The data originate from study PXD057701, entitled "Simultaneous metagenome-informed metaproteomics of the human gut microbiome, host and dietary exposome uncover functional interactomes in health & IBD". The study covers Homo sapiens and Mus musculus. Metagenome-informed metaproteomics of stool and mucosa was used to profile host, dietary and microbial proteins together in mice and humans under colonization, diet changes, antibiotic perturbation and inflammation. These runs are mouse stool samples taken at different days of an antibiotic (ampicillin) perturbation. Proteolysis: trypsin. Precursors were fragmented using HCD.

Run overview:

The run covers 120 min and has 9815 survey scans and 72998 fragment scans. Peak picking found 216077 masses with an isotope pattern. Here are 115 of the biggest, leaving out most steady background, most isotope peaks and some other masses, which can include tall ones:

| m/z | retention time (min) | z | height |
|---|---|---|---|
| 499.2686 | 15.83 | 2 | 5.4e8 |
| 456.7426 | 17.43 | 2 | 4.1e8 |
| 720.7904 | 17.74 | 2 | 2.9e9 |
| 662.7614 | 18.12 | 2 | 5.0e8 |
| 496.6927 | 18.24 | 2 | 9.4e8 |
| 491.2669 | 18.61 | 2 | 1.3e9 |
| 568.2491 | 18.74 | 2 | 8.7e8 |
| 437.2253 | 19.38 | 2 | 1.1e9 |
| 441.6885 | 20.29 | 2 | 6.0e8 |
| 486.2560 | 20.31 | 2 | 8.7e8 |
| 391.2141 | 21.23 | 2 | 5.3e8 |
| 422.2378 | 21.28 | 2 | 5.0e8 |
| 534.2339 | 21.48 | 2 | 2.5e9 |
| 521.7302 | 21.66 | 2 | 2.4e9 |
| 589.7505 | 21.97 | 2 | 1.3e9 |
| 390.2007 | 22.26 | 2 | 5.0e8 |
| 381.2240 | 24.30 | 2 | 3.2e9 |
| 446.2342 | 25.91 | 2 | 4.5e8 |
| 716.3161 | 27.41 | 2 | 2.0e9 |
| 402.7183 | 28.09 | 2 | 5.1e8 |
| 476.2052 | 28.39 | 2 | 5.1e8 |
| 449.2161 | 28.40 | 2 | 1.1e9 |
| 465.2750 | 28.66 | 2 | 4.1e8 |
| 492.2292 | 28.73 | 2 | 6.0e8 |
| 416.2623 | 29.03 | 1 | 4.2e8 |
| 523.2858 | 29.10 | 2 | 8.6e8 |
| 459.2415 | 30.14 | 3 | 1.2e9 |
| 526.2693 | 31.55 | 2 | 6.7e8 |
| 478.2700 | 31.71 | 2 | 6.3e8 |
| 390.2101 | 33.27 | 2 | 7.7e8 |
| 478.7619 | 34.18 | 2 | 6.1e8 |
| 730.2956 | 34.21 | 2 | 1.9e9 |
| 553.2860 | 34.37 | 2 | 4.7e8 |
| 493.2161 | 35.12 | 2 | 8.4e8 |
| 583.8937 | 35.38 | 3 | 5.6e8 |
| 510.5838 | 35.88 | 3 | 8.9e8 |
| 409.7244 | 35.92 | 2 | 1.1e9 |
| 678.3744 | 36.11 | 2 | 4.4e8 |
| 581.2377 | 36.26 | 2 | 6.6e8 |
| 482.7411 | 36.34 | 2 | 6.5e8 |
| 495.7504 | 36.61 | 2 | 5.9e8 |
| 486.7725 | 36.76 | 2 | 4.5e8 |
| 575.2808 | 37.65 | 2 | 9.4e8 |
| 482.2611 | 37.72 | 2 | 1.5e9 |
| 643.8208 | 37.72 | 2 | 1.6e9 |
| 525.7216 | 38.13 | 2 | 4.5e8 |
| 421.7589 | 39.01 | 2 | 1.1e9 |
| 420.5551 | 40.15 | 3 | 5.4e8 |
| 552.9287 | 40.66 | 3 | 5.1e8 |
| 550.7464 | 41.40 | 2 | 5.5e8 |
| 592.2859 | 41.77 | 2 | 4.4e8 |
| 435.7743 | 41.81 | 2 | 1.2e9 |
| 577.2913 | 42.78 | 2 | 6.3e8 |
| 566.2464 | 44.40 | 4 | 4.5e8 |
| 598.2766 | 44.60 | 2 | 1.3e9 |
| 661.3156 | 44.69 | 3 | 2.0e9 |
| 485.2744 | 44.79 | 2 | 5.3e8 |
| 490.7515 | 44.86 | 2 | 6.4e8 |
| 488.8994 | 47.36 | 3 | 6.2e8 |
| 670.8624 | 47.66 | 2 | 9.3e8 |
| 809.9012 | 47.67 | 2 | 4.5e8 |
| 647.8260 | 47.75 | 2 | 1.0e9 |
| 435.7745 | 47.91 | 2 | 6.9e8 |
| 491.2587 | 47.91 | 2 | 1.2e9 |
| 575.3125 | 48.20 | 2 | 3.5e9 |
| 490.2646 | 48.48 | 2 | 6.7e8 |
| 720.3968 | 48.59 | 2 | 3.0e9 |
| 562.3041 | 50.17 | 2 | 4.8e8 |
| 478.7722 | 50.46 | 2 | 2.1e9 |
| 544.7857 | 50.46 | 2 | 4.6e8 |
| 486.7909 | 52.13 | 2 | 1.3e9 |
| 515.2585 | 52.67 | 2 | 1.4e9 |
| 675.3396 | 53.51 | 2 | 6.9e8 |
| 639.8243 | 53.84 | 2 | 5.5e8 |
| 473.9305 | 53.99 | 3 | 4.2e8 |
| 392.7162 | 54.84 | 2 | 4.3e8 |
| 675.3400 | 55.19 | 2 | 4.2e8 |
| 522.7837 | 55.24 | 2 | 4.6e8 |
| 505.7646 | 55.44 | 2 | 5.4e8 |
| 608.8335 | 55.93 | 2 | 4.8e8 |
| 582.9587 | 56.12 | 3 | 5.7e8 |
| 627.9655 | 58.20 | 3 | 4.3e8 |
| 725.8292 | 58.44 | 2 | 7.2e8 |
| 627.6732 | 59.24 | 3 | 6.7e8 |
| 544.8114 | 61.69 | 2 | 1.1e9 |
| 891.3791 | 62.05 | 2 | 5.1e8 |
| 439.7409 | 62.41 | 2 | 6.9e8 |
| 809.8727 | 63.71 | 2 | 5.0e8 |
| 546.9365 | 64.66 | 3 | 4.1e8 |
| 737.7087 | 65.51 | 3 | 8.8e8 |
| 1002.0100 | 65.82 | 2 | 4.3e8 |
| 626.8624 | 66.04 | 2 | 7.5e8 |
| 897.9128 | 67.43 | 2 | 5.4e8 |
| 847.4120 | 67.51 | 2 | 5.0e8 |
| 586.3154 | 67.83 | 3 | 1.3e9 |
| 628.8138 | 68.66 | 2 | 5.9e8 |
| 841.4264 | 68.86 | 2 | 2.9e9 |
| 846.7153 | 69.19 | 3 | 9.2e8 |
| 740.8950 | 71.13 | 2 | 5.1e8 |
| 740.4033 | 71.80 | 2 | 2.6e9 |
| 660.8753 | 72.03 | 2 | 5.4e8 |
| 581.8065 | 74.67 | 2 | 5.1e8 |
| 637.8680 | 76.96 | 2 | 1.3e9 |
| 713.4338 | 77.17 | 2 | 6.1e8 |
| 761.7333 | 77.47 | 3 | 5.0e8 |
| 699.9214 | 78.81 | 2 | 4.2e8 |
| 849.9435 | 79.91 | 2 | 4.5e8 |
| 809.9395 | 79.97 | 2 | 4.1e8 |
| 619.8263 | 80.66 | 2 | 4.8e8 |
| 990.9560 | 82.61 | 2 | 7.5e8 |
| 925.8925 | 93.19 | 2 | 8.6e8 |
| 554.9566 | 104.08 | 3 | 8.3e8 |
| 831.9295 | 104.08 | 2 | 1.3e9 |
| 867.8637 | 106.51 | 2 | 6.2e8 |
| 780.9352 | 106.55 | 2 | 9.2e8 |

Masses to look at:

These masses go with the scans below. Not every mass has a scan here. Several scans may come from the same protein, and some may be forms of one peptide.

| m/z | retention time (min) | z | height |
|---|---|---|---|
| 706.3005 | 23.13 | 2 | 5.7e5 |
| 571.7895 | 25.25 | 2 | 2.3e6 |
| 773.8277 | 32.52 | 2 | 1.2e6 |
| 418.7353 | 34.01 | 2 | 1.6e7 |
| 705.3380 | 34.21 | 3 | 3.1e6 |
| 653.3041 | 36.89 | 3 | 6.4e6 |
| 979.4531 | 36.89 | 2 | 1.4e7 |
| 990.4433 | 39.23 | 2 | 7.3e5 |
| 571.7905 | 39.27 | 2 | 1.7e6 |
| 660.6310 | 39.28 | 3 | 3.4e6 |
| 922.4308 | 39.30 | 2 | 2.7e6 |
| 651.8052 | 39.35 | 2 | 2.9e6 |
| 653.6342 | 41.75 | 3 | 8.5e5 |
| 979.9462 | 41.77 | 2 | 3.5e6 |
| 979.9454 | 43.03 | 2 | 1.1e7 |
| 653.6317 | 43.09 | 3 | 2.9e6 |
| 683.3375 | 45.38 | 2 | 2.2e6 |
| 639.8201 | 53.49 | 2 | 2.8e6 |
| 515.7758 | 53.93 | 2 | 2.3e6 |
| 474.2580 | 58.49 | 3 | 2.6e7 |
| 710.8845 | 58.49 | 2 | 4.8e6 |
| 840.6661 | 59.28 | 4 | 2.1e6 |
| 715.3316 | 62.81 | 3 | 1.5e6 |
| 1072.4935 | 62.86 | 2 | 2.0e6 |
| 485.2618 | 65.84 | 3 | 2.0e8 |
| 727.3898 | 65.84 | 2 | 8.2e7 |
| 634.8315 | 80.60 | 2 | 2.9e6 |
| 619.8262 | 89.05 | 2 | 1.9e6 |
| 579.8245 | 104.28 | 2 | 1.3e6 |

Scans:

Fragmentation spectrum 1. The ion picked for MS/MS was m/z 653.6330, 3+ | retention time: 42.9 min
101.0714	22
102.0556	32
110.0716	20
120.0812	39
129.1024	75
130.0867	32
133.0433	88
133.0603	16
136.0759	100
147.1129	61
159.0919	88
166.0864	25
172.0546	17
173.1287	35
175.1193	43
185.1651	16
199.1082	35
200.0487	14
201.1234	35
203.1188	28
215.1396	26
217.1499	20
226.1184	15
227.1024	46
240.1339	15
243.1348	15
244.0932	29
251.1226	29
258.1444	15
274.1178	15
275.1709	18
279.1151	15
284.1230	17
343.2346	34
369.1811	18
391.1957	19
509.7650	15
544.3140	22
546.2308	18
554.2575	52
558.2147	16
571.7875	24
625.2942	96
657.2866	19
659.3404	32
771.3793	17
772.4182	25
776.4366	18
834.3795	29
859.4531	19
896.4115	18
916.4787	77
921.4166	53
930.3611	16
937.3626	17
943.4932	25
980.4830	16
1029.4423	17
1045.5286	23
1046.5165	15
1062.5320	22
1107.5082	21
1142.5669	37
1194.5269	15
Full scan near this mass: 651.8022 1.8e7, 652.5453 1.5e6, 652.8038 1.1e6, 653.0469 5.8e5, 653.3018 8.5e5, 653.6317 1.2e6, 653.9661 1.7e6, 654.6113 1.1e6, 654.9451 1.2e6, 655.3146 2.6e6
Proposed sequence: N[+0.9840]QQEGVC[+57.0215]PEGSIDNSPVK
Confidence: 0.65
Alternatives: NQ[+0.9840]QEGVC[+57.0215]PEGSIDNSPVK 0.30
From: Serotransferrin (Tf, Q921I1, Mus musculus)
Marked peaks, taking the likeliest candidate:
imm Q	101.07
imm E	102.06
y_1-H2O	129.10
y_1-NH3	130.09
imm C(cam)	133.04
y_1	147.11
internal GSI-H2O	240.13
b_2	244.09
internal GSI	258.14
internal PEG	284.12
y_3	343.23
y_5	544.31
b_5	558.21
y_11^2+	571.79
b_6	657.29
y_6	659.34
y_7	772.42
y_8	859.45
y_9	916.48
y_10	1045.53
y_11	1142.57

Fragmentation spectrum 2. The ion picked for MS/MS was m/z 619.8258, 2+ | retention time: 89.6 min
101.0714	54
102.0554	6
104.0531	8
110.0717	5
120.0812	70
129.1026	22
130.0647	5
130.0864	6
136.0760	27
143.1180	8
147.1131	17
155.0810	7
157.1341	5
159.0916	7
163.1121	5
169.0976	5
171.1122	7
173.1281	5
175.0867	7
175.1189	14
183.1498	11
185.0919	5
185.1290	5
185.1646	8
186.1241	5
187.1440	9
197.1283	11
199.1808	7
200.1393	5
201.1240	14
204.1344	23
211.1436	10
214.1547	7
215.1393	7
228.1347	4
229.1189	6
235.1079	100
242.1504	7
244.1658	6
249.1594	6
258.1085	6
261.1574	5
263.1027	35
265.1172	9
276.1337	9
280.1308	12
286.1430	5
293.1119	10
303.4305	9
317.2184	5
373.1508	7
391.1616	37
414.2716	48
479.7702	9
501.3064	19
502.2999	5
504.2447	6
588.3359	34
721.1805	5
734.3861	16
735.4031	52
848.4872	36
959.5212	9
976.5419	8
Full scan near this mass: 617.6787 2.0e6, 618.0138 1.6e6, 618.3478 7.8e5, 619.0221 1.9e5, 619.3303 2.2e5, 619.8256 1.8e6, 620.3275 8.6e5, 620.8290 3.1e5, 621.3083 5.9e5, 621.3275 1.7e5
Proposed sequence: DFQLFSSPLGK
Confidence: 0.99
From: Serotransferrin (Tf, Q921I1, Mus musculus)
Marked peaks:
imm Q	101.07
imm F	120.08
y_1-H2O	129.10
y_1-NH3	130.09
internal LG-CO	143.12
y_1	147.11
internal LG	171.11
internal PL-CO	183.15
internal SP	185.09
y_2-H2O	186.12
y_2	204.13
internal PL	211.14
a_2	235.11
y_5-H2O^2+	242.15
internal LF	261.16
b_2	263.10
internal FQ	276.13
y_3	317.22
b_3-H2O	373.15
b_3	391.16
y_4	414.27
y_9-H2O^2+	479.77
y_5	501.31
b_4	504.24
y_6	588.34
y_7	735.40
y_8	848.49
y_9-NH3	959.52
y_9	976.54

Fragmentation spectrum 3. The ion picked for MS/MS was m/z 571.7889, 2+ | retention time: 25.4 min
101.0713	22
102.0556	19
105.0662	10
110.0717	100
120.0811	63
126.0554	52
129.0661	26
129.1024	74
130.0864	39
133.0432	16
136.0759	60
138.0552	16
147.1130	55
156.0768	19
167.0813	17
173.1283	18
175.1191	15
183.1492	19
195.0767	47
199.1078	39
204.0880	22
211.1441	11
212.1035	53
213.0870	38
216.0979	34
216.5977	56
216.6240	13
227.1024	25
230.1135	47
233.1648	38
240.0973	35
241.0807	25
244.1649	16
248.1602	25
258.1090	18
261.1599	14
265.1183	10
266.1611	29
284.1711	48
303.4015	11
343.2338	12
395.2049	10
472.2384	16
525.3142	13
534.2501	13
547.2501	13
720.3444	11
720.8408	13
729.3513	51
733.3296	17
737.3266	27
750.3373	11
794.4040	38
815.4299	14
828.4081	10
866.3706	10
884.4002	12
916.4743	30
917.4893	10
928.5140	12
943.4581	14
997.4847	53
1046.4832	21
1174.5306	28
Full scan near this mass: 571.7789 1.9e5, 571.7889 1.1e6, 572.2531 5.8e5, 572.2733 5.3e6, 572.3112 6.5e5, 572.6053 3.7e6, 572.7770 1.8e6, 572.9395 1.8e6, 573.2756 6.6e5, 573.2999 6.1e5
Proposed sequence: PEGSIDNSPVK
Confidence: 0.40
From: Serotransferrin (Tf, Q921I1, Mus musculus), if the peptide is right
Marked peaks:
imm E	102.06
y_1-H2O	129.10
y_1-NH3	130.09
y_1	147.11
a_2	199.11
b_2	227.10
y_3	343.23
y_9	916.47

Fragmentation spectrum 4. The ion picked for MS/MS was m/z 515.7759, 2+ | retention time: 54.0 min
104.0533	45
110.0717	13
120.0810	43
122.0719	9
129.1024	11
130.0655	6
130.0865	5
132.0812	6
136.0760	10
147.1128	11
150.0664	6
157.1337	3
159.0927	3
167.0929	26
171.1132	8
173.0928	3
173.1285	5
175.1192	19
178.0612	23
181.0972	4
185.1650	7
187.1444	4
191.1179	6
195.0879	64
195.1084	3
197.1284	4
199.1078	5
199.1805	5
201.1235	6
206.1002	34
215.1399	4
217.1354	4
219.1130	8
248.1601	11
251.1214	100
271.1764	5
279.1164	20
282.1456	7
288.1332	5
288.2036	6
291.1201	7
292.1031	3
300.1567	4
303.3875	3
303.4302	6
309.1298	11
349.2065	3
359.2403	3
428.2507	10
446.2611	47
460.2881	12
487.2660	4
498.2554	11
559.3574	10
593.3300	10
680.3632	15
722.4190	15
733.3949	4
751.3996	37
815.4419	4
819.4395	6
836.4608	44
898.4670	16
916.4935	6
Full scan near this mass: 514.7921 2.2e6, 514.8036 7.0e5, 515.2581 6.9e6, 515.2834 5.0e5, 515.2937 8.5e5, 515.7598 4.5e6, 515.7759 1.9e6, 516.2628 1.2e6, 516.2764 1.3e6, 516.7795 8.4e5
Proposed sequence: GHNYVTAIR
Confidence: 0.99
From: Serotransferrin (Tf, Q921I1, Mus musculus)
Marked peaks:
imm H	110.07
imm Y	136.08
a_2	167.09
y_1	175.12
b_2	195.09
y_2-NH3	271.18
y_2	288.20
b_3-H2O	291.12
b_3-NH3	292.10
b_3	309.13
y_3	359.24
y_4	460.29
y_8^2+	487.27
y_5	559.36
y_6	722.42
y_7-NH3	819.44
y_7	836.46

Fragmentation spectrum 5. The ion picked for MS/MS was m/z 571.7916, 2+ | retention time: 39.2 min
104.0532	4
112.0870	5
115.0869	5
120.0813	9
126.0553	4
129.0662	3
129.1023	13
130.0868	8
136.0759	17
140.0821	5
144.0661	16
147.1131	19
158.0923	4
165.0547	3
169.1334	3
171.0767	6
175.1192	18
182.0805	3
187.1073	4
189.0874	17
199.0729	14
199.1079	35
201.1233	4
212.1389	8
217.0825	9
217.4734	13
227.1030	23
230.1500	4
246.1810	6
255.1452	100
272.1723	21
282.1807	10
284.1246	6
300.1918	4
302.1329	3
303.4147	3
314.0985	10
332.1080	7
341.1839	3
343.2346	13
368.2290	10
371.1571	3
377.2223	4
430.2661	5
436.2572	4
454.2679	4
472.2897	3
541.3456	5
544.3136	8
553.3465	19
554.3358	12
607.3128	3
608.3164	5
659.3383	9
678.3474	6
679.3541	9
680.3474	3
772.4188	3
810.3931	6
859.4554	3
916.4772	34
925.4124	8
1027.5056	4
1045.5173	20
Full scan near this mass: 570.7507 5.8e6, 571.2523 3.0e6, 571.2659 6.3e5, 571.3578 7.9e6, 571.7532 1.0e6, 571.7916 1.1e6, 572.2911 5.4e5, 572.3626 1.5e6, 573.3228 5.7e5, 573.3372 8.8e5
Proposed sequence: PEGSIDNSPVK
Confidence: 0.99
From: Serotransferrin (Tf, Q921I1, Mus musculus)
Marked peaks:
y_1-H2O	129.10
y_1-NH3	130.09
y_1	147.11
a_2	199.11
b_2	227.10
y_2	246.18
b_3	284.12
y_3	343.23
b_4	371.16
y_4	430.27
y_5	544.31
y_6	659.34
y_7	772.42
y_8	859.46
y_9	916.48
y_10-H2O	1027.51
y_10	1045.52

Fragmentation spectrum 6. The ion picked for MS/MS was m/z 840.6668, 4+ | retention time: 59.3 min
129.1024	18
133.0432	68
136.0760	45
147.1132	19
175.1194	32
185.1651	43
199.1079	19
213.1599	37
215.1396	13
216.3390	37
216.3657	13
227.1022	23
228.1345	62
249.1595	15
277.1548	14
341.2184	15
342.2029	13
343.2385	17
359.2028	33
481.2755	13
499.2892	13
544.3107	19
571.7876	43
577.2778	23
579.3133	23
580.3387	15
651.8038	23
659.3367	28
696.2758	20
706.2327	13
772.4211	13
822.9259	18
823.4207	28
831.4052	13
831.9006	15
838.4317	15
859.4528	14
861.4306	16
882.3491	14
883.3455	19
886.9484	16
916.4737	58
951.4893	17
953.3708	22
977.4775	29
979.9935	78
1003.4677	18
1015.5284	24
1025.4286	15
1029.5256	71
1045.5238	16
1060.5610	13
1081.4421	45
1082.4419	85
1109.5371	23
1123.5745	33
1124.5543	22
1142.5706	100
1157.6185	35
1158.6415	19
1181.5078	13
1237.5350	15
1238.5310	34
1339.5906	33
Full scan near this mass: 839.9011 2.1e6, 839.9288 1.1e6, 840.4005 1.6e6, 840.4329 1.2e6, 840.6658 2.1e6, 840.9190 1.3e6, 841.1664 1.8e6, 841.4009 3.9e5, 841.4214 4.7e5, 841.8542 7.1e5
Relative to scan 5, this peptide measures about 2217.07 Da heavier. Shared peaks include scan 5's y_1, y_3, y_5, y_6, y_7, y_8, y_9 and y_10.
Proposed sequence: LYLGHNYVTAIRN[+0.9840]QQEGVC[+57.0215]PEGSIDNSPVK
Confidence: 0.70
Alternatives: LYLGHNYVTAIRNQ[+0.9840]QEGVC[+57.0215]PEGSIDNSPVK 0.15; LYLGHN[+0.9840]YVTAIRNQQEGVC[+57.0215]PEGSIDNSPVK 0.05
From: Serotransferrin (Tf, Q921I1, Mus musculus)
Marked peaks, taking the likeliest candidate:
y_1-H2O	129.10
imm C(cam)	133.04
imm Y	136.08
y_1	147.11
internal PE-CO	199.11
internal PE	227.10
a_2	249.16
b_2	277.15
y_3	343.24
y_5	544.31
y_11^2+	571.79
y_12^2+	651.80
y_6	659.34
y_7	772.42
b_14^2+	822.93
b_14^2+ 13C	823.42
y_8	859.45
b_7	861.43
b_15^2+	886.95
y_9	916.47
b_16^2+	951.49
b_17^2+	979.99
b_18^2+	1029.53
y_10	1045.52
b_19^2+	1109.54
y_11-H2O	1124.55
y_11	1142.57

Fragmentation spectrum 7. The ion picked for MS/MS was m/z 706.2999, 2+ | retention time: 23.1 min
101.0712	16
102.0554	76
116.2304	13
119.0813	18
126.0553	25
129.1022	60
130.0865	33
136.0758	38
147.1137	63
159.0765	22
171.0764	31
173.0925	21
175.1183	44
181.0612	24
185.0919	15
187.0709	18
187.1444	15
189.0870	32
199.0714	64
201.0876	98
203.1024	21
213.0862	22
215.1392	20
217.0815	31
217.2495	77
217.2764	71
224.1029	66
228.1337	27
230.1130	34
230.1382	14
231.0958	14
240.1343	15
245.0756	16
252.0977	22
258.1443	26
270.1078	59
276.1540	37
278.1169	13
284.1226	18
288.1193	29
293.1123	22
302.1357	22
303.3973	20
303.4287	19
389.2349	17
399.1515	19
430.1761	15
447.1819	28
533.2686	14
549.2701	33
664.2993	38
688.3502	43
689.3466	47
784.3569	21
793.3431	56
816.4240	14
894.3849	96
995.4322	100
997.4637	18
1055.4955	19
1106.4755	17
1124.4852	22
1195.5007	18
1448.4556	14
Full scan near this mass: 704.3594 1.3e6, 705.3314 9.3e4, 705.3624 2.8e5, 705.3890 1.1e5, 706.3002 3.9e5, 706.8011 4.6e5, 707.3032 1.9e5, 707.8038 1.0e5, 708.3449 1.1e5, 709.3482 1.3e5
Proposed sequence: ESAETTEDC[+57.0215]IEK
Confidence: 0.99
From: Serotransferrin (Tf, Q921I1, Mus musculus)
Marked peaks:
a_1	102.06
y_1-H2O	129.10
y_1-NH3	130.09
y_1	147.11
internal SA	159.08
internal AE-CO	173.09
internal TT-H2O	185.09
a_2	189.09
b_2-H2O	199.07
internal AE	201.09
internal TT	203.10
internal ET-H2O	213.09
b_2	217.08
internal ET	231.10
internal ED	245.08
y_2-H2O	258.14
b_3-H2O	270.11
y_2	276.15
internal AET-H2O	284.12
b_3	288.12
internal AET	302.14
y_3	389.23
b_4-H2O	399.15
y_4	549.27
y_5	664.30
y_6	793.34
y_7	894.38
y_8	995.43
y_9-H2O	1106.48
y_9	1124.49
y_10	1195.50

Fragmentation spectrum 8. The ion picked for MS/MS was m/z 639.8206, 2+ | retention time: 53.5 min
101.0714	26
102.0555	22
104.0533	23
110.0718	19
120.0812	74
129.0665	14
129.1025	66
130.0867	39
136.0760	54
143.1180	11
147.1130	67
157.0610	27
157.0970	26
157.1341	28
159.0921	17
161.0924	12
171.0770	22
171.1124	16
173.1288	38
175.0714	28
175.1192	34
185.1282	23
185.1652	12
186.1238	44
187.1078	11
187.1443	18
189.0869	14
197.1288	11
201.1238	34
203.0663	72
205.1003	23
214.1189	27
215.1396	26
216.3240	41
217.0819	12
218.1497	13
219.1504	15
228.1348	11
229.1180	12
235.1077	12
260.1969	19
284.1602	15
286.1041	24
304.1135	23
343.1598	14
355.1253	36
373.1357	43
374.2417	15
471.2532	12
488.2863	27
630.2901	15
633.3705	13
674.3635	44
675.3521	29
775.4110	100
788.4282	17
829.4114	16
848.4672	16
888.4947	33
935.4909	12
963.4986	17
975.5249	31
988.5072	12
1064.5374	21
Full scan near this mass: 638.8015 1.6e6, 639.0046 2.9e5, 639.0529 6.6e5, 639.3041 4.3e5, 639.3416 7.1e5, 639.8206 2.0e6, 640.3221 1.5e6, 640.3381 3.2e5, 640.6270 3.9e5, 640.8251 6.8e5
Proposed sequence: SDTSITWNNLK
Confidence: 0.99
From: Serotransferrin (Tf, Q921I1, Mus musculus)
Marked peaks:
y_1-H2O	129.10
y_1-NH3	130.09
y_1	147.11
imm W	159.09
a_2	175.07
b_2	203.07
y_2	260.20
b_3-H2O	286.10
b_3	304.11
b_4-H2O	373.14
y_3	374.24
y_4-NH3	471.25
y_4	488.29
y_5	674.36
y_6	775.41
y_7	888.49
y_8	975.52

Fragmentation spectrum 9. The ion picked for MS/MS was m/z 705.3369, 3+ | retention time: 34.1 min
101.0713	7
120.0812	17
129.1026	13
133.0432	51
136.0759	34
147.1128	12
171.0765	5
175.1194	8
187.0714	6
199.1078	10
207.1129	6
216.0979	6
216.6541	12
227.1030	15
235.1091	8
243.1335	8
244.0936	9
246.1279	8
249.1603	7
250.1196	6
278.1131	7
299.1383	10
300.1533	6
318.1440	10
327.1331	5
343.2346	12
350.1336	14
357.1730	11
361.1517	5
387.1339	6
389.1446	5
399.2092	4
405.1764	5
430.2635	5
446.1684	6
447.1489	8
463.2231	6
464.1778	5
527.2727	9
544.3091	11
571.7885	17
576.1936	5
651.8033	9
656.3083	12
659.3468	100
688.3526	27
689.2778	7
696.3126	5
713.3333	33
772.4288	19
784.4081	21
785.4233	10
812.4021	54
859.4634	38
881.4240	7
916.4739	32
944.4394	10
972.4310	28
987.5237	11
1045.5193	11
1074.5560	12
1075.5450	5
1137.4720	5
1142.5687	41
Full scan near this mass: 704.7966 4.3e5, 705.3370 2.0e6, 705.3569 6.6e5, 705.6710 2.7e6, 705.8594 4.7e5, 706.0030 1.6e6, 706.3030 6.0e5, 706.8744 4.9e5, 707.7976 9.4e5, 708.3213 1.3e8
Against scan 5, the neutral mass is about 971.42 Da heavier. Recurring here: that scan's y_1, y_3, y_4, y_5, y_7, y_9 and y_10.
Proposed sequence: RNQQEGVC[+57.0215]PEGSIDNSPVK
Confidence: 0.99
From: Serotransferrin (Tf, Q921I1, Mus musculus)
Marked peaks:
imm Q	101.07
y_1-H2O	129.10
imm C(cam)	133.04
y_1	147.11
internal EG	187.07
internal PE-CO	199.11
internal PE	227.10
y_3	343.23
b_6^2+	357.17
internal C[+57.0215]PE	387.13
b_3	399.21
y_4	430.26
internal EGVC[+57.0215]	446.17
b_4	527.27
y_5	544.31
y_11^2+	571.79
y_12^2+	651.80
b_5	656.31
b_6-NH3	696.31
b_6	713.33
y_7	772.43
a_7	784.41
b_7	812.40
y_9	916.47
a_8	944.44
b_8	972.43
y_10	1045.52
y_11	1142.57

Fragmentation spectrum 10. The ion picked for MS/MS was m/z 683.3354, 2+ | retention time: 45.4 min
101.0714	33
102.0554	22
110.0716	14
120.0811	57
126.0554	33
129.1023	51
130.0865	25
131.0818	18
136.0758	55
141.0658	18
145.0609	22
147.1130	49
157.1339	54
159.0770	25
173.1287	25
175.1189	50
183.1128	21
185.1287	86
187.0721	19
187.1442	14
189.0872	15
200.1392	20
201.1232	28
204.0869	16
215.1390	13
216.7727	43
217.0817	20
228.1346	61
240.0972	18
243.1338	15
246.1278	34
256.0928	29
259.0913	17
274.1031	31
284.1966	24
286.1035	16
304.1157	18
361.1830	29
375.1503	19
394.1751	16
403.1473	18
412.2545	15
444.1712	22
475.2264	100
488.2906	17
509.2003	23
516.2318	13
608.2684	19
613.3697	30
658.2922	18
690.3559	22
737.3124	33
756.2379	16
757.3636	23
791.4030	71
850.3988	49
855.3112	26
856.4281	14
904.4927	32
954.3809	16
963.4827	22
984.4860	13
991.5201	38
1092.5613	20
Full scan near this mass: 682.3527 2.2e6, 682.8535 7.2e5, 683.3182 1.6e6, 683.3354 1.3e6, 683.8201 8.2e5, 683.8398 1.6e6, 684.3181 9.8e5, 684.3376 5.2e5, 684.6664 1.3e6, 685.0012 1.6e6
Proposed sequence: ASDTSITW[+15.9949]NNLK
Confidence: 0.75
From: Serotransferrin (Tf, Q921I1, Mus musculus), if the peptide is right
Marked peaks:
y_1-H2O	129.10
y_1-NH3	130.09
a_2	131.08
b_2-H2O	141.07
y_1	147.11
b_2	159.08
b_3-H2O	256.09
b_3	274.10
internal SDT-H2O	286.10
internal SDT	304.12
b_4	375.15
b_5-H2O	444.17
y_5	690.36
y_6	791.40
y_7	904.49
y_8	991.52
y_9	1092.56

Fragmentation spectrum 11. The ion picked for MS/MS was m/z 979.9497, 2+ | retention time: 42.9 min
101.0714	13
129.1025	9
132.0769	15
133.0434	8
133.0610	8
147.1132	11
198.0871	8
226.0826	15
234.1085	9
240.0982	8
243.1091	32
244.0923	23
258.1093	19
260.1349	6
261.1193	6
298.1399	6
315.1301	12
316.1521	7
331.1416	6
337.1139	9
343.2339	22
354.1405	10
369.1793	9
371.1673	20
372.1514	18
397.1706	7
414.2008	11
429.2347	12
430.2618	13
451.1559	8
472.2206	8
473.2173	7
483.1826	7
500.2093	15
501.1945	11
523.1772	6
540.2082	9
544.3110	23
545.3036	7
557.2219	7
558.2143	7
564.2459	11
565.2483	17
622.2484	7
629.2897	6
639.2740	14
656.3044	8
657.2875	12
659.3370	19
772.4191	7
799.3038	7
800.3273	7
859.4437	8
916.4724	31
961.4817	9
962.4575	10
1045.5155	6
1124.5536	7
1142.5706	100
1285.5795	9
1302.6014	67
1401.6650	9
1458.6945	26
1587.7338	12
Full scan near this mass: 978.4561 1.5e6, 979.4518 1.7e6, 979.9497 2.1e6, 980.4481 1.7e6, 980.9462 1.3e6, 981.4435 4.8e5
Proposed sequence: NQQEGVC[+57.0215]PEGSIDNSPVK at M+1
Confidence: 0.80
Alternatives: N[+0.9840]QQEGVC[+57.0215]PEGSIDNSPVK 0.05
From: Serotransferrin (Tf, Q921I1, Mus musculus)
Marked peaks, taking the likeliest candidate:
imm Q	101.07
y_1-H2O	129.10
imm C(cam)	133.04
y_1	147.11
b_2-NH3	226.08
internal QE-H2O	240.10
b_2	243.11
internal QE	258.11
internal SID-H2O	298.14
internal QEG	315.13
internal SID	316.15
y_3	343.23
b_3-NH3	354.14
b_3	371.17
internal QEGV	414.20
y_4	430.26
b_4-NH3	483.18
b_4	500.21
b_5-NH3	540.21
y_5	544.31
b_6-NH3	639.27
b_6	656.30
y_6	659.34
y_7	772.42
b_7-NH3	799.30
y_8	859.44
y_9	916.47
y_10	1045.52
y_11-H2O	1124.55
y_11	1142.57
y_12-NH3	1285.58
y_12	1302.60
y_13	1401.67
y_14	1458.69
y_15	1587.73

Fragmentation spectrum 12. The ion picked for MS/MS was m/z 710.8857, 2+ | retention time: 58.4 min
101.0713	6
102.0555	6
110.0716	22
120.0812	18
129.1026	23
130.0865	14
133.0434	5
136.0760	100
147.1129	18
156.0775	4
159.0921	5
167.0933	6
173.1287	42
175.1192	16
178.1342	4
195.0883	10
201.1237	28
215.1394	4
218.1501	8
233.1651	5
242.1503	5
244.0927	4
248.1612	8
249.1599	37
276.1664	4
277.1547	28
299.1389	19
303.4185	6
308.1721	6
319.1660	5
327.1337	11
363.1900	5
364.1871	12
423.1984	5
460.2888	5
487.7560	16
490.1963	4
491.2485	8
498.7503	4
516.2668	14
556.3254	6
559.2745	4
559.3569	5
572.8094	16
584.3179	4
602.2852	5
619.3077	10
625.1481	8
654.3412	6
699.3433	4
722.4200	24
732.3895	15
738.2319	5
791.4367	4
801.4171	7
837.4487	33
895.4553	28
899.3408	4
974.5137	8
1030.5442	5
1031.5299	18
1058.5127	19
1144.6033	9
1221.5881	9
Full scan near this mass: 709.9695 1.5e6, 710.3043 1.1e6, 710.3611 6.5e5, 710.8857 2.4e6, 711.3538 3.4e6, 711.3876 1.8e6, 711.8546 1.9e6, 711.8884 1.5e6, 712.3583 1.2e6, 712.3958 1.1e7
Compared with scan 4, this peptide measures about 390.22 Da heavier. Shared peaks include scan 4's y_1, y_4, y_5 and y_6. Shifted by that mass: scan 4's b_3 to 699.34 (b_6 here).
Proposed sequence: LYLGHN[+0.9840]YVTAIR
Confidence: 0.99
From: Serotransferrin (Tf, Q921I1, Mus musculus)
Marked peaks:
imm H	110.07
imm Y	136.08
internal GH-CO	167.09
internal VT-CO	173.13
y_1	175.12
internal GH	195.09
internal VT	201.12
a_2	249.16
b_2	277.15
internal LGH	308.17
internal YVT	364.19
b_7-NH3^2+	423.20
y_4	460.29
y_8^2+	487.76
y_9^2+	516.27
a_5	556.33
y_5	559.36
y_10^2+	572.81
b_5	584.32
y_11^2+	654.34
b_6	699.34
y_6	722.42
y_7	837.45
y_8	974.51
y_9	1031.53
y_10	1144.60

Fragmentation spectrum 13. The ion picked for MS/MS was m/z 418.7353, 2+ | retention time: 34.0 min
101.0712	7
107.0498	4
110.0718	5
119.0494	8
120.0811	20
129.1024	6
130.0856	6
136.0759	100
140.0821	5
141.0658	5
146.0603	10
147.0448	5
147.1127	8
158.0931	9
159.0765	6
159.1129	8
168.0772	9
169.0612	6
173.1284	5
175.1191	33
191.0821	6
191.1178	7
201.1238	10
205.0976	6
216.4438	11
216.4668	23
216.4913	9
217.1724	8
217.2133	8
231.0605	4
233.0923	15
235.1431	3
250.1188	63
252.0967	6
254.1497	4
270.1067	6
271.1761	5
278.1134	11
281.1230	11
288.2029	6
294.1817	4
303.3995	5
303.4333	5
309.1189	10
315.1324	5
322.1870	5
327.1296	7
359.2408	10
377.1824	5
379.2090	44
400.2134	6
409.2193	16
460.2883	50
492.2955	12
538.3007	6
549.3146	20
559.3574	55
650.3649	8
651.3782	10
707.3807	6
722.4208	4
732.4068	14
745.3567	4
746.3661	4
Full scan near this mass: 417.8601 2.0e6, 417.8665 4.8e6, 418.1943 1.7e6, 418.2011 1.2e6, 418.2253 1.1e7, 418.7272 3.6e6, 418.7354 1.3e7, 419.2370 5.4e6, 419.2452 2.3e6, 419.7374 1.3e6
Compared with scan 4, the neutral mass is about 194.08 Da lighter. Recurring here: that scan's y_1, y_2, y_3, y_4, y_5 and y_6.
Proposed sequence: NYVTAIR
Confidence: 0.99
From: Serotransferrin (Tf, Q921I1, Mus musculus)
Marked peaks:
imm Y	136.08
y_1-NH3	158.09
internal VT-CO	173.13
y_1	175.12
internal VT	201.12
a_2	250.12
y_2-NH3	271.18
b_2	278.11
y_2	288.20
y_3	359.24
b_3	377.18
y_4	460.29
y_5	559.36
y_6	722.42

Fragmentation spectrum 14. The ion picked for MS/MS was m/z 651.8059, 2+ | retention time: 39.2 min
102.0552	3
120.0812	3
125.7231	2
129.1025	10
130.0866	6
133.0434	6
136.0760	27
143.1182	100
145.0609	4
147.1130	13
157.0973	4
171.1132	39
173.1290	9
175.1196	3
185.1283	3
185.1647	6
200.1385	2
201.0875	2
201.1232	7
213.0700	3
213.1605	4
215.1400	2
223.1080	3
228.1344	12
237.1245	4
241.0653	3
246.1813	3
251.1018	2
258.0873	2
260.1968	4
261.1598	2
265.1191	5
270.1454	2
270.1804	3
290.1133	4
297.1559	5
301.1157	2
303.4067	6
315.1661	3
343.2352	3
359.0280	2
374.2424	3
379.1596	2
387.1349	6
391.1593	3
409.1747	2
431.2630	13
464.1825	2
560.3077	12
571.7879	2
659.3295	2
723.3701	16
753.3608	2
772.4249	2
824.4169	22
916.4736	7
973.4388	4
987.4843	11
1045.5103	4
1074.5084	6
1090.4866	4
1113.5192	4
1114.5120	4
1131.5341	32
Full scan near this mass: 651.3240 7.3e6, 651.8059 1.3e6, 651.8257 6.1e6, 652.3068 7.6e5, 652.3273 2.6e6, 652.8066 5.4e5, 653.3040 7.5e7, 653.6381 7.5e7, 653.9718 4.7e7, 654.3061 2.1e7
Compared with scan 5, this peptide measures about 160.03 Da heavier. The peaks in common include scan 5's y_1, y_2, y_3, y_6, y_7, y_9 and y_10. Shifted by that mass: scan 5's b_2 to 387.13 (b_3 here).
Proposed sequence: C[+57.0215]PEGSIDNSPVK
Confidence: 0.90
From: Serotransferrin (Tf, Q921I1, Mus musculus)
Marked peaks:
imm E	102.06
y_1-H2O	129.10
y_1-NH3	130.09
a_1	133.04
y_1	147.11
y_2	246.18
b_2	258.09
y_3	343.24
b_3	387.13
y_11^2+	571.79
y_6	659.33
y_7	772.42
y_9	916.47
y_10	1045.51

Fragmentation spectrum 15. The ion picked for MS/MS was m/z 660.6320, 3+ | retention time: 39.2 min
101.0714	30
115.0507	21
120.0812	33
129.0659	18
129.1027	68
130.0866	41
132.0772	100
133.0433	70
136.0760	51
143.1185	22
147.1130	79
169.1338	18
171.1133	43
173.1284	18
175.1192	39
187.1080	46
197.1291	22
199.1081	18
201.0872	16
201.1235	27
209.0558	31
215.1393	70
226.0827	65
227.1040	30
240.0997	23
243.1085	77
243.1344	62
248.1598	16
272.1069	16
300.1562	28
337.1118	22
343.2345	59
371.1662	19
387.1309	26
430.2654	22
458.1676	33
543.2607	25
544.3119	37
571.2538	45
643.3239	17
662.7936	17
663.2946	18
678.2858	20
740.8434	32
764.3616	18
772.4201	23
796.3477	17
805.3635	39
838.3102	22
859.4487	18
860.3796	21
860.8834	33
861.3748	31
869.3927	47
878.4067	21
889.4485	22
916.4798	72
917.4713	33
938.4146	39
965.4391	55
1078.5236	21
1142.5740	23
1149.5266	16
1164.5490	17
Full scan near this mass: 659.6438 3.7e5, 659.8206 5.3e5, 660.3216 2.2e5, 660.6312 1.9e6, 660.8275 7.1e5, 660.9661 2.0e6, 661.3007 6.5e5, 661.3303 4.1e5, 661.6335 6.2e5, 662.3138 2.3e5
Compared with scan 9, the neutral mass is about 134.11 Da lighter. Shared peaks include that scan's y_1, y_3, y_4, y_5, y_7 and y_9.
Proposed sequence: NQQEGVC[+57.0215]PEGSIDNSPVK and a sodium ion in place of a proton (+21.982 Da), position not fixed by the fragments
Confidence: 0.90
From: Serotransferrin (Tf, Q921I1, Mus musculus)
Marked peaks:
imm Q	101.07
y_1-H2O	129.10
y_1-NH3	130.09
imm C(cam)	133.04
y_1	147.11
b_2-NH3	226.08
b_2	243.11
y_3	343.23
b_3	371.17
y_4	430.27
y_5	544.31
y_12^2+	662.79
y_12^2+ 13C	663.29
y_14^2+	740.84
y_7	772.42
y_15-H2O^2+	796.35
y_15^2+	805.36
y_8	859.45
y_16-H2O^2+	860.38
y_16-NH3^2+	860.88
y_16^2+	869.39
y_9	916.48
y_11	1164.55

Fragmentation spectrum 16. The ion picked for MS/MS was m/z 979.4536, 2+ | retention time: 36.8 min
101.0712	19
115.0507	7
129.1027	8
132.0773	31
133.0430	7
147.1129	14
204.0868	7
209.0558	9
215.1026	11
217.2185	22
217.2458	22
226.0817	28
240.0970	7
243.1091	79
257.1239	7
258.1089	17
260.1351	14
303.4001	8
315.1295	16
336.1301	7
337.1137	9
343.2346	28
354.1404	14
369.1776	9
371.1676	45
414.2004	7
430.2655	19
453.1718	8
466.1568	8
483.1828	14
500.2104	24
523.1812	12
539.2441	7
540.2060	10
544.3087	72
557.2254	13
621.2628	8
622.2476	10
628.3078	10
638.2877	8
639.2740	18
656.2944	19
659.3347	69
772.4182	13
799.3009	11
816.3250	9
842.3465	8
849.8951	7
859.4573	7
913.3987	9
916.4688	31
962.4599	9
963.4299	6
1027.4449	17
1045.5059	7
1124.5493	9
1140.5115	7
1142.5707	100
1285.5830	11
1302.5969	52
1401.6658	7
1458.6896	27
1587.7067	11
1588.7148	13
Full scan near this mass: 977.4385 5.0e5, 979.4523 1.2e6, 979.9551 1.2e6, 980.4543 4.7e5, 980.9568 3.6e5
Against scan 15, this peptide measures about 21.98 Da lighter. The peaks in common include scan 15's b_3, y_1, y_3, y_4, y_5, y_7, y_8 and y_9. Shifted by that mass: that scan's y_11 to 1142.57.
Proposed sequence: NQQEGVC[+57.0215]PEGSIDNSPVK
Confidence: 0.99
From: Serotransferrin (Tf, Q921I1, Mus musculus)
Marked peaks:
imm Q	101.07
y_1-H2O	129.10
imm C(cam)	133.04
y_1	147.11
b_2-NH3	226.08
internal QE-H2O	240.10
b_2	243.11
internal QQ	257.12
internal QE	258.11
internal QEG	315.13
y_3	343.23
b_3-NH3	354.14
b_3	371.17
internal QEGV	414.20
y_4	430.27
b_4-NH3	483.18
b_4	500.21
b_5-NH3	540.21
y_5	544.31
b_5	557.23
a_6	628.31
b_6-H2O	638.29
b_6-NH3	639.27
b_6	656.29
y_6	659.33
y_7	772.42
b_7-NH3	799.30
b_7	816.33
y_16-NH3^2+	849.90
y_8	859.46
y_9	916.47
y_10	1045.51
y_11-H2O	1124.55
y_11	1142.57
y_12-NH3	1285.58
y_12	1302.60
y_13	1401.67
y_14	1458.69
y_15	1587.71
y_15 13C	1588.71

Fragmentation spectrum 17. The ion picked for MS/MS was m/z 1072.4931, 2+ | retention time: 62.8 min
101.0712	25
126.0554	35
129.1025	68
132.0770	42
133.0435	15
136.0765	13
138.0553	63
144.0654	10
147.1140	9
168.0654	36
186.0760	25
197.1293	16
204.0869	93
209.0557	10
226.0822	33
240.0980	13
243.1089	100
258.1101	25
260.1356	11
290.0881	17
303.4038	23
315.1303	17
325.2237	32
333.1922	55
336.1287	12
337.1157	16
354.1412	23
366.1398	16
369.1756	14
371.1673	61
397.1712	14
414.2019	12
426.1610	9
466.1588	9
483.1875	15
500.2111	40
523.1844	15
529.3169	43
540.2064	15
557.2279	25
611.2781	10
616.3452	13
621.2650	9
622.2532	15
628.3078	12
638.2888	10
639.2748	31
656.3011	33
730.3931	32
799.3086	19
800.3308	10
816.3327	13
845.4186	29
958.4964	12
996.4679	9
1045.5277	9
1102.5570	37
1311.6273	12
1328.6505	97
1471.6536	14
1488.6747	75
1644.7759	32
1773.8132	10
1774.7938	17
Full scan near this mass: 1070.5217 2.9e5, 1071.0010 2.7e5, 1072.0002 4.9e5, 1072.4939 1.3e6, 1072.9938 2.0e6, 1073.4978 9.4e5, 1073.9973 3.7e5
Against scan 16, the neutral mass is about 186.08 Da heavier. The peaks in common include that scan's b_2, b_3, b_4, b_5, b_6 and b_7. Moved by the same mass: scan 16's y_1 to 333.19 (y_2 here), y_3 to 529.32 (y_4 here), y_4 to 616.35 (y_5 here), y_5 to 730.39 (y_6 here), y_6 to 845.42 (y_7 here).
Proposed sequence: NQQEGVC[+57.0215]PEGSIDNSPVKW
Confidence: 0.99
From: Serotransferrin (Tf, Q921I1, Mus musculus)
Marked peaks:
imm Q	101.07
imm C(cam)	133.04
internal PV	197.13
b_2-NH3	226.08
internal QE-H2O	240.10
b_2	243.11
internal QE	258.11
internal QEG	315.13
internal PVK	325.22
y_2	333.19
b_3-NH3	354.14
b_3	371.17
internal QEGV	414.20
b_4-NH3	483.19
b_4	500.21
y_4	529.32
b_5-NH3	540.21
b_5	557.23
y_5	616.35
a_6	628.31
b_6-H2O	638.29
b_6-NH3	639.27
b_6	656.30
y_6	730.39
b_7-NH3	799.31
b_7	816.33
y_7	845.42
y_8	958.50
y_9	1045.53
y_10	1102.56
y_12-NH3	1311.63
y_12	1328.65
y_13-NH3	1471.65
y_13	1488.67
y_15	1644.78
y_16	1773.81

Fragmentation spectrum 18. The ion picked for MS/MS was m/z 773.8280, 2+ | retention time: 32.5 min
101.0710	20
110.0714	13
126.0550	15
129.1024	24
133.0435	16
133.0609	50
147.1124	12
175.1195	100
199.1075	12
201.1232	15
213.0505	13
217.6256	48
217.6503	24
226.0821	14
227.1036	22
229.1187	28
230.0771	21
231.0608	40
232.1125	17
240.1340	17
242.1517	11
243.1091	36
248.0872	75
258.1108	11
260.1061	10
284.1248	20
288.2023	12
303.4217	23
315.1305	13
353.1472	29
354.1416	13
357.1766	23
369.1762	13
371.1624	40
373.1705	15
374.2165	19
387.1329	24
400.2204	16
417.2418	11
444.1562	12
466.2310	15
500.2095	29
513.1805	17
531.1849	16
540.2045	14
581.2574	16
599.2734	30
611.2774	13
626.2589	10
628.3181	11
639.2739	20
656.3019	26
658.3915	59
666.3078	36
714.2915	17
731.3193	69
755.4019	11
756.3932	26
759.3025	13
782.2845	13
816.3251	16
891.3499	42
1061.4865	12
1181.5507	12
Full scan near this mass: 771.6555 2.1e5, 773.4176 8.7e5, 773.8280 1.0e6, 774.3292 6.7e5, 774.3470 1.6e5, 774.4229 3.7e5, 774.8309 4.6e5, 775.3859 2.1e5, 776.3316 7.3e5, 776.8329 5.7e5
Against scan 16, the neutral mass is about 411.25 Da lighter. Recurring here: scan 16's b_2, b_3, b_4, b_6 and b_7. Shifted by that mass: scan 16's y_5 to 133.06 (y_1 here), y_6 to 248.09 (y_2 here), y_11 to 731.32 (y_7 here), y_12 to 891.35 (y_8 here).
Proposed sequence: NQQEGVC[+57.0215]PEGSIDN
Confidence: 0.99
From: Serotransferrin (Tf, Q921I1, Mus musculus)
Marked peaks:
imm Q	101.07
imm C(cam)	133.04
y_1	133.06
b_2-NH3	226.08
y_2-H2O	230.08
y_2-NH3	231.06
b_2	243.11
y_2	248.09
internal PEG	284.12
internal QEG	315.13
b_3-NH3	354.14
b_3	371.16
internal GSID	373.17
internal C[+57.0215]PE	387.13
internal C[+57.0215]PEG	444.16
b_4	500.21
b_5-NH3	540.20
b_6-NH3	639.27
b_6	656.30
y_7-NH3	714.29
y_7	731.32
b_7	816.33
y_8	891.35

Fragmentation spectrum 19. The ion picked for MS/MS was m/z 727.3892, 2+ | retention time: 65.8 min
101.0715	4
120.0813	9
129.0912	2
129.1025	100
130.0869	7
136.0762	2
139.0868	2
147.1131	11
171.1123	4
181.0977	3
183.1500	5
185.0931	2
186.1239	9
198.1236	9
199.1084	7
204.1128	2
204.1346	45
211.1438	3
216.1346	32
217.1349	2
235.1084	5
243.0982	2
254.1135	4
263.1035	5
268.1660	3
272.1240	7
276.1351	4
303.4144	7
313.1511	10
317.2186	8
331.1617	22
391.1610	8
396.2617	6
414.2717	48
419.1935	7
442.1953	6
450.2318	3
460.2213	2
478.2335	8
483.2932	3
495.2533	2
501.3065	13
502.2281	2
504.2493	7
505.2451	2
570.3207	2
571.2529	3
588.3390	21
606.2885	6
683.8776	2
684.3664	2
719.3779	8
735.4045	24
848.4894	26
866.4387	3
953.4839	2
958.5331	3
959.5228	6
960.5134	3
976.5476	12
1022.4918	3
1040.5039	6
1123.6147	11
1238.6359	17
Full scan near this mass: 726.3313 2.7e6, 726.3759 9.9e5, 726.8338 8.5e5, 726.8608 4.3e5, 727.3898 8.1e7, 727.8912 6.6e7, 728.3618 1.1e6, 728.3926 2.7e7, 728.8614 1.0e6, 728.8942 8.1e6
Relative to scan 2, the neutral mass is about 215.13 Da heavier. The peaks in common include scan 2's y_2, y_3, y_4, y_5, y_6, y_7, y_8 and y_9. Moved by the same mass: scan 2's b_2 to 478.23 (b_4 here), b_3 to 606.29 (b_5 here), b_4 to 719.38 (b_6 here).
Proposed sequence: SKDFQLFSSPLGK
Confidence: 0.99
From: Serotransferrin (Tf, Q921I1, Mus musculus)
Marked peaks:
imm Q	101.07
imm F	120.08
y_1-H2O	129.10
y_1-NH3	130.09
y_1	147.11
internal LG	171.11
internal PL-CO	183.15
internal SP	185.09
y_2-H2O	186.12
b_2-H2O	198.12
b_2-NH3	199.11
y_2	204.13
internal PL	211.14
b_2	216.13
internal FS	235.11
internal SSP-H2O	254.11
internal DF	263.10
internal PLG	268.17
internal SSP	272.12
internal FQ	276.14
b_3-H2O	313.15
y_3	317.22
b_3	331.16
internal DFQ	391.16
y_4-H2O	396.26
y_4	414.27
internal FSSP	419.19
a_4	450.23
b_4-H2O	460.22
b_4	478.23
y_5-H2O	483.29
y_5	501.31
internal DFQL	504.25
y_6-H2O	570.32
y_6	588.34
b_5	606.29
y_12^2+	683.88
b_6	719.38
y_7	735.40
y_8	848.49
b_7	866.44
y_9-H2O	958.53
y_9-NH3	959.52
y_9	976.55
b_9-H2O	1022.49
b_9	1040.50
y_10	1123.61
y_11	1238.64

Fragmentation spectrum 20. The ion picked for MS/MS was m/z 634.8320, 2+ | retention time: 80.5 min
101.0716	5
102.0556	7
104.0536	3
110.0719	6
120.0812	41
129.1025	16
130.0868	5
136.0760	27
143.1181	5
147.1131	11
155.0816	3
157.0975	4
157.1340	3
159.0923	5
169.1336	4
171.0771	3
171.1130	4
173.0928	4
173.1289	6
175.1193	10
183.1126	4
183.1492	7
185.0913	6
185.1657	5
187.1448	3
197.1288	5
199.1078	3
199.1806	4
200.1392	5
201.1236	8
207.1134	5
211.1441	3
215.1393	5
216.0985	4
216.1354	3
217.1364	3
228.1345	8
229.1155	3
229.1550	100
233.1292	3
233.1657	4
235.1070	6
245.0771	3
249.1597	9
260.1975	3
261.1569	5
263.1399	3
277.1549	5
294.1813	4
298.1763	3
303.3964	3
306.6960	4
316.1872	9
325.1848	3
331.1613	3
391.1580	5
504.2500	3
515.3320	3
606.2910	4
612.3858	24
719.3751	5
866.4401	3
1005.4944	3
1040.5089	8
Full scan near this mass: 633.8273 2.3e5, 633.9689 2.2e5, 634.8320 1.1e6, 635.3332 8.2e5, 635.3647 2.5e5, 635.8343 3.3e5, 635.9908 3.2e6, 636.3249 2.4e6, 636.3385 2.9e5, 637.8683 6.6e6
Relative to scan 19, this peptide measures about 185.11 Da lighter. The peaks in common include scan 19's b_2, b_3, b_5, b_6, b_7 and b_9. Moved by the same mass: scan 19's y_4 to 229.16 (y_2 here), y_5 to 316.19 (y_3 here).
Proposed sequence: SKDFQLFSSPL
Confidence: 0.99
From: Serotransferrin (Tf, Q921I1, Mus musculus)
Marked peaks:
imm Q	101.07
imm F	120.08
b_2-NH3	199.11
y_2-H2O	211.14
b_2	216.14
y_2	229.16
y_3-H2O	298.18
y_3	316.19
b_3	331.16
internal DFQL	504.25
b_5	606.29
b_6	719.38
b_7	866.44
b_9	1040.51

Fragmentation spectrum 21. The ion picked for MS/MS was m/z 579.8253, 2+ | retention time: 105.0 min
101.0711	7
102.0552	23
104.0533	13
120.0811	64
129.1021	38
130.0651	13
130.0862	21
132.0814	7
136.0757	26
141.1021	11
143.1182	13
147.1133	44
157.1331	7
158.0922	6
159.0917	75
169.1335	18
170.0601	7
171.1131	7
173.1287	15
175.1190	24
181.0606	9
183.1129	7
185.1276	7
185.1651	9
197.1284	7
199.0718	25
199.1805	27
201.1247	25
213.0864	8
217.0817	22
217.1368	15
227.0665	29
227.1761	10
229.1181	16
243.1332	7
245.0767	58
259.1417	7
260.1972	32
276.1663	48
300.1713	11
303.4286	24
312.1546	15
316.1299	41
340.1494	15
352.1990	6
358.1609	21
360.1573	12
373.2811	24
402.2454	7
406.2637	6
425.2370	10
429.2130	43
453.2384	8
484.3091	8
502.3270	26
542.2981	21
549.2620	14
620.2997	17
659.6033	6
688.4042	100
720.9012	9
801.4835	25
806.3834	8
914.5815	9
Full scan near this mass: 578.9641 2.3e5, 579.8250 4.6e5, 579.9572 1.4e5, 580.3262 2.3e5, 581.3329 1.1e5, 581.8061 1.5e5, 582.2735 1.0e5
Proposed sequence: EDLIWEILK
Confidence: 0.99
From: Serotransferrin (Tf, Q921I1, Mus musculus)
Marked peaks:
a_1	102.06
y_1-H2O	129.10
y_1-NH3	130.09
y_1	147.11
imm W	159.09
internal LI-CO	199.18
internal DL-CO	201.12
a_2	217.08
b_2-H2O	227.07
internal LI	227.18
internal DL	229.12
internal EI	243.13
b_2	245.08
y_2	260.20
internal IW	300.17
internal WE	316.13
b_3-H2O	340.15
b_3	358.16
y_3	373.28
internal IWE	429.21
b_4-H2O	453.24
y_4-H2O	484.31
y_4	502.33
internal LIWE	542.30
y_5	688.40
y_6	801.48
y_7	914.58

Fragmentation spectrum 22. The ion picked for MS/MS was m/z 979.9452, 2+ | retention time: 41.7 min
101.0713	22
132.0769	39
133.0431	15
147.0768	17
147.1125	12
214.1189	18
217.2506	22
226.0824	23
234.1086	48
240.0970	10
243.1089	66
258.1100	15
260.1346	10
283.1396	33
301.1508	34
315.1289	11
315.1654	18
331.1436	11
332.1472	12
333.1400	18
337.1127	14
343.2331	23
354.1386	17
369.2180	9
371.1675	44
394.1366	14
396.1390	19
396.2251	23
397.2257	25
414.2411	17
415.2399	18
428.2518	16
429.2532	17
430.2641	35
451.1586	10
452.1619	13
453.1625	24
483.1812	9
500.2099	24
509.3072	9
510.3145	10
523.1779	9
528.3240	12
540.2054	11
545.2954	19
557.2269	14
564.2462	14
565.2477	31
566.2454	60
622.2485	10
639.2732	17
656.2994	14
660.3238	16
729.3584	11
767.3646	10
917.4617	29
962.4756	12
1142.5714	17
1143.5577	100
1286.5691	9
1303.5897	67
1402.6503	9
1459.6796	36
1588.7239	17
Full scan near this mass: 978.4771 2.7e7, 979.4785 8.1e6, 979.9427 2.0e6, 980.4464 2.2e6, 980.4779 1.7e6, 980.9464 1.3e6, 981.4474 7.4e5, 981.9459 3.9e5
Relative to scan 16, this peptide measures about 0.98 Da heavier. The peaks in common include that scan's b_2, b_3, b_4, b_5, b_6, y_1, y_3 and y_4. Moved by the same mass: scan 16's y_5 to 545.30, y_6 to 660.32, y_9 to 917.46, y_11 to 1143.56, y_12 to 1303.59.
Proposed sequence: NQQEGVC[+57.0215]PEGSIDN[+0.9840]SPVK
Confidence: 0.99
From: Serotransferrin (Tf, Q921I1, Mus musculus)
Marked peaks:
imm Q	101.07
imm C(cam)	133.04
y_1	147.11
b_2-NH3	226.08
internal QE-H2O	240.10
b_2	243.11
internal QE	258.11
internal QEG	315.13
y_3	343.23
b_3-NH3	354.14
b_3	371.17
y_4	430.26
b_4-NH3	483.18
b_4	500.21
b_5-NH3	540.21
y_5	545.30
b_5	557.23
b_6-NH3	639.27
b_6	656.30
y_6	660.32
y_9	917.46
y_11	1143.56
y_12-NH3	1286.57
y_12	1303.59
y_13	1402.65
y_14	1459.68
y_15	1588.72

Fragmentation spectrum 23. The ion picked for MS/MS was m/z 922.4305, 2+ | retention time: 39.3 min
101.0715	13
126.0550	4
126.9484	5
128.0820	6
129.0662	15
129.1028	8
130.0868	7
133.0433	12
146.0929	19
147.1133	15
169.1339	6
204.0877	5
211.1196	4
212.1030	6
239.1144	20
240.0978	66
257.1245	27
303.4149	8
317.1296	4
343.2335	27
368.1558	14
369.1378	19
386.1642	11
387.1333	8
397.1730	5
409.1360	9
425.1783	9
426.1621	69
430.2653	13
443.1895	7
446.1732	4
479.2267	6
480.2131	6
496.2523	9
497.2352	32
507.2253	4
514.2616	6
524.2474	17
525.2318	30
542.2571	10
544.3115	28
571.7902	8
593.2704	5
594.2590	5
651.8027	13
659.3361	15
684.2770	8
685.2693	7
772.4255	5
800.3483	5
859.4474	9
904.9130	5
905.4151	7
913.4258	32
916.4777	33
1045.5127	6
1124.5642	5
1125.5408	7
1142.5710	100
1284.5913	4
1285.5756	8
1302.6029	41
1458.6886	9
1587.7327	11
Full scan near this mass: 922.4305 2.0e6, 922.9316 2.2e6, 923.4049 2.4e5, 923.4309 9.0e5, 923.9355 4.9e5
Against scan 16, this peptide measures about 114.05 Da lighter. Shared peaks include scan 16's y_7, y_8, y_9, y_10, y_11, y_12, y_14 and y_15. Shifted by that mass: scan 16's b_3 to 257.12 (b_2 here), b_4 to 386.16 (b_3 here), b_5 to 443.19 (b_4 here), b_6 to 542.26 (b_5 here).
Proposed sequence: QQEGVC[+57.0215]PEGSIDNSPVK
Confidence: 0.99
From: Serotransferrin (Tf, Q921I1, Mus musculus)
Marked peaks:
a_1	101.07
y_1-H2O	129.10
y_1-NH3	130.09
imm C(cam)	133.04
y_1	147.11
b_2-H2O	239.11
b_2-NH3	240.10
b_2	257.12
internal GVC[+57.0215]	317.13
y_3	343.23
b_3-H2O	368.16
b_3-NH3	369.14
b_3	386.16
internal C[+57.0215]PE	387.13
b_4-H2O	425.18
b_4-NH3	426.16
y_4	430.27
b_4	443.19
internal EGVC[+57.0215]	446.17
y_10-H2O^2+	514.26
b_5-H2O	524.25
b_5-NH3	525.23
b_5	542.26
y_5	544.31
y_11^2+	571.79
y_12^2+	651.80
y_6	659.34
b_6-H2O	684.28
b_6-NH3	685.27
y_7	772.43
y_8	859.45
parent-H2O^2+	913.43
y_9	916.48
y_10	1045.51
y_11-H2O	1124.56
y_11-NH3	1125.54
y_11	1142.57
y_12-H2O	1284.59
y_12-NH3	1285.58
y_12	1302.60
y_14	1458.69
y_15	1587.73

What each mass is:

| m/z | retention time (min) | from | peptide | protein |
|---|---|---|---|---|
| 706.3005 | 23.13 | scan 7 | ESAETTEDC[+57.0215]IEK | Tf |
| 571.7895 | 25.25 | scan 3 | PEGSIDNSPVK (only a guess) | Tf, if the peptide is right |
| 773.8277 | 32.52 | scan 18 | NQQEGVC[+57.0215]PEGSIDN | Tf |
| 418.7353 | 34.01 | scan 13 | NYVTAIR | Tf |
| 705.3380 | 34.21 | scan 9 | RNQQEGVC[+57.0215]PEGSIDNSPVK | Tf |
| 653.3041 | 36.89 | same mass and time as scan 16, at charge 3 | NQQEGVC[+57.0215]PEGSIDNSPVK | Tf |
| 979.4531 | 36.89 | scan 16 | NQQEGVC[+57.0215]PEGSIDNSPVK | Tf |
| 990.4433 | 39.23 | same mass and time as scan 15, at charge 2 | NQQEGVC[+57.0215]PEGSIDNSPVK and a sodium ion in place of a proton (+21.982 Da), position not fixed by the fragments | Tf |
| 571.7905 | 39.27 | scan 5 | PEGSIDNSPVK | Tf |
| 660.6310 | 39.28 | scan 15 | NQQEGVC[+57.0215]PEGSIDNSPVK, carrying a sodium ion in place of a proton (+21.982 Da) at an undetermined site | Tf |
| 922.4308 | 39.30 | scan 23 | QQEGVC[+57.0215]PEGSIDNSPVK | Tf |
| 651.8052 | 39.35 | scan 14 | C[+57.0215]PEGSIDNSPVK | Tf |
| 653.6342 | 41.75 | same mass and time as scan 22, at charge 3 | NQQEGVC[+57.0215]PEGSIDN[+0.9840]SPVK | Tf |
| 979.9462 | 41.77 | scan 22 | NQQEGVC[+57.0215]PEGSIDN[+0.9840]SPVK | Tf |
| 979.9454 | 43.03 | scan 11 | NQQEGVC[+57.0215]PEGSIDNSPVK at M+1 (modification uncertain) | Tf |
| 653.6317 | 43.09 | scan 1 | N[+0.9840]QQEGVC[+57.0215]PEGSIDNSPVK (site uncertain) | Tf |
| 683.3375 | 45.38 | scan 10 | ASDTSITW[+15.9949]NNLK (uncertain) | Tf, if the peptide is right |
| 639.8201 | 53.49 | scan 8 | SDTSITWNNLK | Tf |
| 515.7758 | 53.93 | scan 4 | GHNYVTAIR | Tf |
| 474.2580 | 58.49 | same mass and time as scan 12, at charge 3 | LYLGHN[+0.9840]YVTAIR | Tf |
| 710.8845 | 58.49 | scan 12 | LYLGHN[+0.9840]YVTAIR | Tf |
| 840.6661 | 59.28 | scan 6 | LYLGHNYVTAIRN[+0.9840]QQEGVC[+57.0215]PEGSIDNSPVK (site uncertain) | Tf |
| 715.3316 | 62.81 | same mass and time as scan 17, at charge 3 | NQQEGVC[+57.0215]PEGSIDNSPVKW | Tf |
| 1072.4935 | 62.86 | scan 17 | NQQEGVC[+57.0215]PEGSIDNSPVKW | Tf |
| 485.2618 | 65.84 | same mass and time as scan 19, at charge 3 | SKDFQLFSSPLGK | Tf |
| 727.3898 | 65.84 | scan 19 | SKDFQLFSSPLGK | Tf |
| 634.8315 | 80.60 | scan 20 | SKDFQLFSSPL | Tf |
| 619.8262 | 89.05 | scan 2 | DFQLFSSPLGK | Tf |
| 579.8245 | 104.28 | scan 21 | EDLIWEILK | Tf |

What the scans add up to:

- Scans 1, 2, 4, 5, 6, 7, 8, 9, 11, 12, 13, 14, 15, 16, 17, 18, 19, 20, 21, 22 and 23: 17 peptides of Serotransferrin (Tf, Q921I1, Mus musculus). These scans cover residues 279-287, 298-310, 332-362, 387-398 and 457-467 of its 697 residues. Scans 3 and 10 may belong here too.